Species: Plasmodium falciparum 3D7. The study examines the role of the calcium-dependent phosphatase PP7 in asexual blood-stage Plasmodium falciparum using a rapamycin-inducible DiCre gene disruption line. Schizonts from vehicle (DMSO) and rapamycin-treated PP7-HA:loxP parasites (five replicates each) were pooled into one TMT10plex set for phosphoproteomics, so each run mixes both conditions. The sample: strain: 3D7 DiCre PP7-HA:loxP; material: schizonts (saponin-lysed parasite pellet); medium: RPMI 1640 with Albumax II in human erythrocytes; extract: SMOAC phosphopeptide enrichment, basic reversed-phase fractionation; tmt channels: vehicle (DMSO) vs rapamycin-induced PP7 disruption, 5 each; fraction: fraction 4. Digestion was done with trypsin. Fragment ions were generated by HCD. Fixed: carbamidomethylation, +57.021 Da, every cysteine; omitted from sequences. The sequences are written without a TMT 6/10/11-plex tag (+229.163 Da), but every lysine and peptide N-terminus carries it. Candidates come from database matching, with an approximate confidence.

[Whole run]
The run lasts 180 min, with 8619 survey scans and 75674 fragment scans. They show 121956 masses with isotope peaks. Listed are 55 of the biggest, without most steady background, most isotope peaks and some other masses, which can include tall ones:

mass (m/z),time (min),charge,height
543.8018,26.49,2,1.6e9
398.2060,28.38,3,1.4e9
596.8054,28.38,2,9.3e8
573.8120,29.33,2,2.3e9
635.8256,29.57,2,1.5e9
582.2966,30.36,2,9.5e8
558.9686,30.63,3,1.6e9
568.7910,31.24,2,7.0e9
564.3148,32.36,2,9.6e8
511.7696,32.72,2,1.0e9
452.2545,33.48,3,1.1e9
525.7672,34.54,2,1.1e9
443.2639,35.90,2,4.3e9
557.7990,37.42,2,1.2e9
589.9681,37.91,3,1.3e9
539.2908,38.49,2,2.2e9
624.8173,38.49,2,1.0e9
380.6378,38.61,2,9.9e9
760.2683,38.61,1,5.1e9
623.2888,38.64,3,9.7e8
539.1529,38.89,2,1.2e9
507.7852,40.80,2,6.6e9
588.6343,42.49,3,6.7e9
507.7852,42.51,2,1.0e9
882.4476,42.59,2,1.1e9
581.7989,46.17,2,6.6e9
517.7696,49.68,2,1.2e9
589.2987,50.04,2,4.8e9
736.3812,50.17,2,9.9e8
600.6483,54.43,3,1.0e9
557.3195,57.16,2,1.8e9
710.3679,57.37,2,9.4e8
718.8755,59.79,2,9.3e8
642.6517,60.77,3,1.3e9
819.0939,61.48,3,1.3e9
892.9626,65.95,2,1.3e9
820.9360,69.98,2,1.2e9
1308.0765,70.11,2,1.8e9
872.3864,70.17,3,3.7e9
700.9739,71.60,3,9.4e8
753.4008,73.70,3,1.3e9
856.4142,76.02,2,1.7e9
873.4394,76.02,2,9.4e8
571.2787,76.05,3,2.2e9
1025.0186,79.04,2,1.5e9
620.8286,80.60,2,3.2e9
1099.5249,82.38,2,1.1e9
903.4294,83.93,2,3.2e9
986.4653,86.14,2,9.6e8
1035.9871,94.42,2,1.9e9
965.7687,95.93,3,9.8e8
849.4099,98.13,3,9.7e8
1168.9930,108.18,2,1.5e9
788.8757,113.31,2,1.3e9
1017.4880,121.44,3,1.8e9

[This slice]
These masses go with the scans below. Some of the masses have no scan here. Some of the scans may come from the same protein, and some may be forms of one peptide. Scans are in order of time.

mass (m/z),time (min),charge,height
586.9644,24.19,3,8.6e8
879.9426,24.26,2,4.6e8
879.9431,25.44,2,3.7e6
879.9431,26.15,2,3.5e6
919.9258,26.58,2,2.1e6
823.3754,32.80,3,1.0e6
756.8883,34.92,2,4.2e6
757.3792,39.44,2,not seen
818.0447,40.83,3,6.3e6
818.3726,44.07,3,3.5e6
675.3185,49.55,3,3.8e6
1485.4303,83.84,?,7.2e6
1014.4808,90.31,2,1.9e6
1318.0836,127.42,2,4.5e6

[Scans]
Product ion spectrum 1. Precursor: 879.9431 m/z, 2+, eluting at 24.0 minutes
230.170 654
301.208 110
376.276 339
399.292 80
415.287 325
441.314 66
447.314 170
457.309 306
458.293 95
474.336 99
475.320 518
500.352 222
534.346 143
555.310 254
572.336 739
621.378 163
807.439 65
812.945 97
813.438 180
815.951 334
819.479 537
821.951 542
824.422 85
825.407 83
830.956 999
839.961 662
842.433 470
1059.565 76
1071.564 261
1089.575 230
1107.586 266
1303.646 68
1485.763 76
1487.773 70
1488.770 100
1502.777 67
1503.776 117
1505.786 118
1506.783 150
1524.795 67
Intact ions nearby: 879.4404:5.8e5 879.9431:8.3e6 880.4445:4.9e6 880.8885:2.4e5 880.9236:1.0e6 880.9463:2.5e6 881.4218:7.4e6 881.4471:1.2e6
Fragment annotation: 230.170 = tag ion; 301.208 = b1; 376.276 = y1; 447.314 = y2; 457.309 = b2; 534.346 = y3; 555.310 = b3-NH3; 572.336 = b3; 621.378 = y4; 819.479 = y6; 830.956 = parent-H3PO4 2+; 842.433 = b7-H3PO4; 1089.575 = y10-H3PO4
Suggested sequence: ARDGGSS(+79.97)PTSSAK, 90%; alternatively ARDGGS(+79.97)SPTSSAK, 10%
Too few site-determining ions to place the modification firmly.
Source protein: Probable ATP-dependent 6-phosphofructokinase (PF3D7_0915400, Q8I2Z8)

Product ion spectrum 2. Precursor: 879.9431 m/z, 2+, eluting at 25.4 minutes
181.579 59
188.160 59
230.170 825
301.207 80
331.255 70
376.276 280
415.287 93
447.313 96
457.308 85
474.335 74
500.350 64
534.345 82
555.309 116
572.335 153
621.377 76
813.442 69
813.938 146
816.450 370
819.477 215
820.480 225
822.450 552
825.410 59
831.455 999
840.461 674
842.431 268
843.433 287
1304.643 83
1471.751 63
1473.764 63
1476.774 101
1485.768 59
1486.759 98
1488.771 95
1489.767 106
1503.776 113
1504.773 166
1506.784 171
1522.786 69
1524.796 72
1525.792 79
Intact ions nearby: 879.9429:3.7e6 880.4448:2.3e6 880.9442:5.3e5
Same precursor as scan 1. The peaks in common include that scan's b1, b2, b3, y1, y2, y3, y4 and y6.
Fragment annotation: 230.170 = tag ion; 301.207 = b1; 376.276 = y1; 447.313 = y2; 457.308 = b2; 534.345 = y3; 555.309 = b3-NH3; 572.335 = b3; 621.377 = y4; 819.477 = y6; 820.480 = y6 M+1; 842.431 = b7-H3PO4; 843.433 = b7-H3PO4 M+1
Suggested sequence: ARDGGSS(+79.97)PTSSAK, 80%; alternatively ARDGGS(+79.97)SPTSSAK, 20%
Too few site-determining ions to place the modification firmly.
Source protein: Probable ATP-dependent 6-phosphofructokinase (PF3D7_0915400, Q8I2Z8)

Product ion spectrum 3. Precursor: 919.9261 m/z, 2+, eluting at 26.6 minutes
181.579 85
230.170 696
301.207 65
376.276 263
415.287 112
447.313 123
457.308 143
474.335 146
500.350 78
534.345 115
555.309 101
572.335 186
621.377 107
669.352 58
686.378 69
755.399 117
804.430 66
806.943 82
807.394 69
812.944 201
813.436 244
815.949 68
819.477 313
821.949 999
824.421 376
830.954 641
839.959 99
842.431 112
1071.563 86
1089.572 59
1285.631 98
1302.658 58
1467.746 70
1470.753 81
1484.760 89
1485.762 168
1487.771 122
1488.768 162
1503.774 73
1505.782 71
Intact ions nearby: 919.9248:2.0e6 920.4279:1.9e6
Compared with scan 1, the neutral mass is about 79.97 Da heavier. Recurring here: scan 1's b1, b2, b3, y1, y2, y3, y4 and y6.
Fragment annotation: 230.170 = tag ion; 301.207 = b1; 376.276 = y1; 447.313 = y2; 457.308 = b2; 534.345 = y3; 555.309 = b3-NH3; 572.335 = b3; 621.377 = y4; 669.352 = b5-NH3; 686.378 = b5; 755.399 = b6-H3PO4; 819.477 = y6
Suggested sequence: ARDGGS(+79.97)S(+79.97)PTSSAK, 80%; alternatively ARDGGS(+79.97)SPT(+79.97)SSAK, 10%; alternatively ARDGGSS(+79.97)PT(+79.97)SSAK, 10%
Too few site-determining ions to place the modification firmly.
Source protein: Probable ATP-dependent 6-phosphofructokinase (PF3D7_0915400, Q8I2Z8)

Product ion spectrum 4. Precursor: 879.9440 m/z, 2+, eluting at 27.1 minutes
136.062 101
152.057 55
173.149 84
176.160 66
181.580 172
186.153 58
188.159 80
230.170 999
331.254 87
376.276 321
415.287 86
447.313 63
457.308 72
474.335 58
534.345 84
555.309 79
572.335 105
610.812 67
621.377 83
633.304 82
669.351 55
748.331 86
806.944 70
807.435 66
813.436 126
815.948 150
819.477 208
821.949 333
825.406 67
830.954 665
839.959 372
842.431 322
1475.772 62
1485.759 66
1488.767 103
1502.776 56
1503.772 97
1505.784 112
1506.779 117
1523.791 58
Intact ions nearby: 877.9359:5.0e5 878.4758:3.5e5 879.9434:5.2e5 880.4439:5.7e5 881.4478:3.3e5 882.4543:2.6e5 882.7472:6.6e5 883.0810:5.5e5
Same precursor as scan 1, but 3 min later. Shared peaks include scan 1's b2, b3, y1, y2, y3, y4 and y6.
Fragment annotation: 230.170 = tag ion; 376.276 = y1; 447.313 = y2; 457.308 = b2; 534.345 = y3; 555.309 = b3-NH3; 572.335 = b3; 621.377 = y4; 669.351 = b5-NH3; 819.477 = y6; 830.954 = parent-H3PO4 2+; 842.431 = b7-H3PO4
Suggested sequence: ARDGGSS(+79.97)PTSSAK, 80%; alternatively ARDGGS(+79.97)SPTSSAK, 15%
Too few site-determining ions to place the modification firmly.
Source protein: Probable ATP-dependent 6-phosphofructokinase (PF3D7_0915400, Q8I2Z8)

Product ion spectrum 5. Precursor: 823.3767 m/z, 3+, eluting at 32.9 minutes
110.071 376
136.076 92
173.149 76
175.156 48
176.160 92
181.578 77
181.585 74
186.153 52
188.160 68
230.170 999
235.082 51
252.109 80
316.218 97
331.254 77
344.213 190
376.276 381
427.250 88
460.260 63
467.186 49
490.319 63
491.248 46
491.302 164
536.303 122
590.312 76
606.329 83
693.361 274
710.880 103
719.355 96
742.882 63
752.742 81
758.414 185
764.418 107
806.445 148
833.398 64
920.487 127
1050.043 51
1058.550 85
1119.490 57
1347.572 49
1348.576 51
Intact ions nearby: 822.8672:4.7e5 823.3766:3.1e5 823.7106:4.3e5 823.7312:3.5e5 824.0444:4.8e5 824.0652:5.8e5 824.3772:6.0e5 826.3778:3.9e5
Fragment annotation: 110.071 = immonium H; 136.076 = immonium Y; 230.170 = tag ion; 316.218 = a1; 344.213 = b1; 376.276 = y1; 427.250 = b2-CH4SO; 491.248 = b2; 491.302 = y2; 590.312 = b3-CH4SO; 606.329 = y3; 693.361 = y4; 719.355 = b4-CH4SO; 806.445 = y5; 833.398 = b5-CH4SO; 920.487 = y6; 1119.490 = b8-CH4SO; 1347.572 = b10-CH4SO; 1348.576 = b10-CH4SO M+1
Suggested sequence: NM(+15.99)YENNGDNNHNISDDK, 99%
Source protein: Probable ATP-dependent 6-phosphofructokinase (PF3D7_0915400, Q8I2Z8)

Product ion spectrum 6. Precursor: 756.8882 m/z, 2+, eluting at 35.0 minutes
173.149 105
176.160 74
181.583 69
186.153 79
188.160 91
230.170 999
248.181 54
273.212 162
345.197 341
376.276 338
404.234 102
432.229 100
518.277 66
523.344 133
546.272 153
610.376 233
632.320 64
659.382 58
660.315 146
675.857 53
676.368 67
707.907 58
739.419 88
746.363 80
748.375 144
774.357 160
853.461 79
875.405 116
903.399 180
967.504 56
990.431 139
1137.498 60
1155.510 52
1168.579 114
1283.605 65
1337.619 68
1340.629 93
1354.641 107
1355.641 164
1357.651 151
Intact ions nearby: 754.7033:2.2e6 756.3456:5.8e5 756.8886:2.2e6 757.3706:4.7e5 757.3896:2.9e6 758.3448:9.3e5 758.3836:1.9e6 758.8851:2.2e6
Fragment annotation: 230.170 = tag ion; 345.197 = b1; 376.276 = y1; 404.234 = a2; 432.229 = b2; 518.277 = a3; 523.344 = y2; 546.272 = b3; 610.376 = y3; 632.320 = a4; 660.315 = b4; 739.419 = y4; 746.363 = a5; 748.375 = parent-NH3 2+; 774.357 = b5; 853.461 = y5; 875.405 = a6; 903.399 = b6; 967.504 = y6; 990.431 = b7; 1137.498 = b8; 1168.579 = y8
Suggested sequence: DSNNNESFK, 99%
Source protein: Probable ATP-dependent 6-phosphofructokinase (PF3D7_0915400, Q8I2Z8)

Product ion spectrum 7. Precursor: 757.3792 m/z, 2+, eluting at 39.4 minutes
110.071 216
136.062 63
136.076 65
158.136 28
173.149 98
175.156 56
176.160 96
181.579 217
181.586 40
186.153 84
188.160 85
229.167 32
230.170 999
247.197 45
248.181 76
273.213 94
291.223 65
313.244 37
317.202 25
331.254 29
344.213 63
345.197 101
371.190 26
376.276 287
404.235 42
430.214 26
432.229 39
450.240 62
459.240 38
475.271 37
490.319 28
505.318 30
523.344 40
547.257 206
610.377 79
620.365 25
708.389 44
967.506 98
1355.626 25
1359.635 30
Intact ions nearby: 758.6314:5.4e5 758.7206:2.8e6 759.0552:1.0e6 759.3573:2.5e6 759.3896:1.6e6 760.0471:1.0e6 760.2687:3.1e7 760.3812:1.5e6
Against scan 6, the neutral mass is about 0.98 Da heavier. Recurring here: scan 6's b1, b2, y1, y2, y3 and y6. Shifted by that mass: that scan's b3 to 547.257.
Fragment annotation: 230.170 = tag ion; 317.202 = a1; 345.197 = b1; 376.276 = y1; 404.235 = a2; 432.229 = b2; 523.344 = y2; 547.257 = b3; 610.377 = y3; 967.506 = y6
Suggested sequence: DSN(+0.98)NNESFK, 99%
Source protein: Probable ATP-dependent 6-phosphofructokinase (PF3D7_0915400, Q8I2Z8)

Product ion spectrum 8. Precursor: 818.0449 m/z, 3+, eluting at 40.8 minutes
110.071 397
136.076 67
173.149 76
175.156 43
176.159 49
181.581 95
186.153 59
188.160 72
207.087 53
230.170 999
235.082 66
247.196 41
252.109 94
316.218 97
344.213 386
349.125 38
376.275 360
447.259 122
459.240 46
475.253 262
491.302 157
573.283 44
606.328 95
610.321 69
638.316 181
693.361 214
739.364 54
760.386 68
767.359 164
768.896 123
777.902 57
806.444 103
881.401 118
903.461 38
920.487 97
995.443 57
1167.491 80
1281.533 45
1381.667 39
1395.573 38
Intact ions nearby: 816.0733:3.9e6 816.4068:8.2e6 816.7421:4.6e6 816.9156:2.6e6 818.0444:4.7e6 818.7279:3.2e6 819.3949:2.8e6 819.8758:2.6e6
Relative to scan 5, the neutral mass is about 16.00 Da lighter. Shared peaks include that scan's b1, y1, y2, y3, y4, y5 and y6. Shifted by that mass: scan 5's b2 to 475.253.
Fragment annotation: 110.071 = immonium H; 136.076 = immonium Y; 230.170 = tag ion; 252.109 = int(NH); 316.218 = a1; 344.213 = b1; 376.275 = y1; 447.259 = a2; 475.253 = b2; 491.302 = y2; 606.328 = y3; 610.321 = a3; 638.316 = b3; 693.361 = y4; 739.364 = a4; 767.359 = b4; 806.444 = y5; 881.401 = b5; 903.461 = y6-NH3; 920.487 = y6; 995.443 = b6; 1167.491 = b8; 1281.533 = b9; 1395.573 = b10
Suggested sequence: NMYENNGDNNHNISDDK, 99%
Source protein: Probable ATP-dependent 6-phosphofructokinase (PF3D7_0915400, Q8I2Z8)

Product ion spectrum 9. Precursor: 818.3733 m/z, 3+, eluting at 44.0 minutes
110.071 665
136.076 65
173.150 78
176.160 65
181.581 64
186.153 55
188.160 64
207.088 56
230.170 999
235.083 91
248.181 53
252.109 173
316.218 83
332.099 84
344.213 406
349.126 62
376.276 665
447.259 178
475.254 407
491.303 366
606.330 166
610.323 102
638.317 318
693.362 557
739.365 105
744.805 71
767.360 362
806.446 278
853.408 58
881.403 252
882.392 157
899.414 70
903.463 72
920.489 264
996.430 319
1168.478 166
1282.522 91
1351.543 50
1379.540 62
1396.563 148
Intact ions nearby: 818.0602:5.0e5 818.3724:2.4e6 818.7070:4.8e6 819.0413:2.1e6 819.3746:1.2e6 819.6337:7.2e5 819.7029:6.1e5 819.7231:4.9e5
Relative to scan 8, the neutral mass is about 0.99 Da heavier. Recurring here: scan 8's b4, b5, y1, y2, y3, y4, y5 and y6. Shifted by that mass: that scan's b6 to 996.430, b8 to 1168.478, b9 to 1282.522, b10 to 1396.563.
Fragment annotation: 110.071 = immonium H; 136.076 = immonium Y; 230.170 = tag ion; 252.109 = int(NH); 316.218 = a1; 344.213 = b1; 376.276 = y1; 447.259 = a2; 475.254 = b2; 491.303 = y2; 606.330 = y3; 610.323 = a3; 638.317 = b3; 693.362 = y4; 739.365 = a4; 767.360 = b4; 806.446 = y5; 853.408 = a5; 881.403 = b5; 903.463 = y6-NH3; 920.489 = y6; 996.430 = b6; 1168.478 = b8; 1282.522 = b9; 1379.540 = b10-NH3; 1396.563 = b10
Suggested sequence: NMYENN(+0.98)GDNNHNISDDK, 95%; alternatively NMYEN(+0.98)NGDNNHNISDDK, 5%
Too few site-determining ions to place the modification firmly.
Source protein: Probable ATP-dependent 6-phosphofructokinase (PF3D7_0915400, Q8I2Z8)

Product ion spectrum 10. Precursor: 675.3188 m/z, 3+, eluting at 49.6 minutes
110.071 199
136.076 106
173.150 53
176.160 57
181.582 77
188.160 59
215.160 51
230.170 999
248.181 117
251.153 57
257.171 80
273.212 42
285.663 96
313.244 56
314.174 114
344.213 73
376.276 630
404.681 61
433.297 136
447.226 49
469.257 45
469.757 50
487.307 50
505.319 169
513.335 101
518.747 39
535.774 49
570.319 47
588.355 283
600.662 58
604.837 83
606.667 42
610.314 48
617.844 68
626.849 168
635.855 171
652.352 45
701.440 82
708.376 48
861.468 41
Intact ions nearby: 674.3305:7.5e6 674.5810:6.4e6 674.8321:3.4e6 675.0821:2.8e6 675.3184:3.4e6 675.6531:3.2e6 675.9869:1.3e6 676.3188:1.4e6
Fragment annotation: 230.170 = tag ion; 251.153 = b2 2+; 285.663 = b3-H3PO4 2+; 314.174 = b4-H3PO4 2+; 376.276 = y1; 487.307 = y2-H2O; 505.319 = y2; 570.319 = b3-H3PO4; 588.355 = y3-CH4SO; 652.352 = y3; 701.440 = y4-CH4SO; 861.468 = y5-CH4SO
Suggested sequence: RDS(+79.97)GM(+15.99)INCLM(+15.99)EK, 99%
Source protein: Probable ATP-dependent 6-phosphofructokinase (PF3D7_0915400, Q8I2Z8)

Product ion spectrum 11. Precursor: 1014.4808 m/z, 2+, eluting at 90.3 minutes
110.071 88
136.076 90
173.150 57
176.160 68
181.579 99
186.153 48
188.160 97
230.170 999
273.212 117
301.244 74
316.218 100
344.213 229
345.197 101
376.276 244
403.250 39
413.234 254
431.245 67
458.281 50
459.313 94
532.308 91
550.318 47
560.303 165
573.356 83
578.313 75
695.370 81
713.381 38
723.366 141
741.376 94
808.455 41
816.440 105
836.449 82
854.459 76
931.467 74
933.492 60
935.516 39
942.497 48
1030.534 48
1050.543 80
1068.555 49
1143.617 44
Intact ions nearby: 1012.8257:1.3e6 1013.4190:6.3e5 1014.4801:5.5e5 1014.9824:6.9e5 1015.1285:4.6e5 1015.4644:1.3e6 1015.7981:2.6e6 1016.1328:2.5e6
Fragment annotation: 136.076 = immonium Y; 230.170 = tag ion; 316.218 = a1; 344.213 = b1; 376.276 = y1; 413.234 = b2-H3PO4; 459.313 = y2-CH4SO; 560.303 = b3-H3PO4; 573.356 = y3-CH4SO; 723.366 = b4-H3PO4; 816.440 = y5-CH4SO; 836.449 = b5-H3PO4; 931.467 = y6-CH4SO; 935.516 = b6-H3PO4; 1030.534 = y7-CH4SO; 1050.543 = b7-H3PO4; 1143.617 = y8-CH4SO
Suggested sequence: NS(+79.97)FYLVDNENM(+15.99)K, 99%
Source protein: Probable ATP-dependent 6-phosphofructokinase (PF3D7_0915400, Q8I2Z8)

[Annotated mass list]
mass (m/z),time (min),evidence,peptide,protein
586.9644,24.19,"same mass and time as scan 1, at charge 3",ARDGGSS(+79.97)PTSSAK (site uncertain),Probable ATP-dependent 6-phosphofructokinase (Q8I2Z8)
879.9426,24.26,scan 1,ARDGGSS(+79.97)PTSSAK (site uncertain),Probable ATP-dependent 6-phosphofructokinase (Q8I2Z8)
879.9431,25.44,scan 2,ARDGGSS(+79.97)PTSSAK (site uncertain),Probable ATP-dependent 6-phosphofructokinase (Q8I2Z8)
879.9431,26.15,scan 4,ARDGGSS(+79.97)PTSSAK (site uncertain),Probable ATP-dependent 6-phosphofructokinase (Q8I2Z8)
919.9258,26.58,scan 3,ARDGGS(+79.97)S(+79.97)PTSSAK (site uncertain),Probable ATP-dependent 6-phosphofructokinase (Q8I2Z8)
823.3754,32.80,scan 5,NM(+15.99)YENNGDNNHNISDDK,Probable ATP-dependent 6-phosphofructokinase (Q8I2Z8)
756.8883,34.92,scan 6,DSNNNESFK,Probable ATP-dependent 6-phosphofructokinase (Q8I2Z8)
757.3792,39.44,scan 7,DSN(+0.98)NNESFK,Probable ATP-dependent 6-phosphofructokinase (Q8I2Z8)
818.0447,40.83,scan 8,NMYENNGDNNHNISDDK,Probable ATP-dependent 6-phosphofructokinase (Q8I2Z8)
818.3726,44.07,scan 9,NMYENN(+0.98)GDNNHNISDDK (site uncertain),Probable ATP-dependent 6-phosphofructokinase (Q8I2Z8)
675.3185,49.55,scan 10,RDS(+79.97)GM(+15.99)INCLM(+15.99)EK,Probable ATP-dependent 6-phosphofructokinase (Q8I2Z8)
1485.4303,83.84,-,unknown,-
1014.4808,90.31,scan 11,NS(+79.97)FYLVDNENM(+15.99)K,Probable ATP-dependent 6-phosphofructokinase (Q8I2Z8)
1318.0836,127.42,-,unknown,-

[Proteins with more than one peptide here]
- Scans 1, 2, 3, 4, 5, 6, 7, 8, 9, 10 and 11: 5 peptides of Probable ATP-dependent 6-phosphofructokinase (PF3D7_0915400, Q8I2Z8). These scans cover residues 55-66, 80-91, 167-175 and 661-690 of its 1418 residues.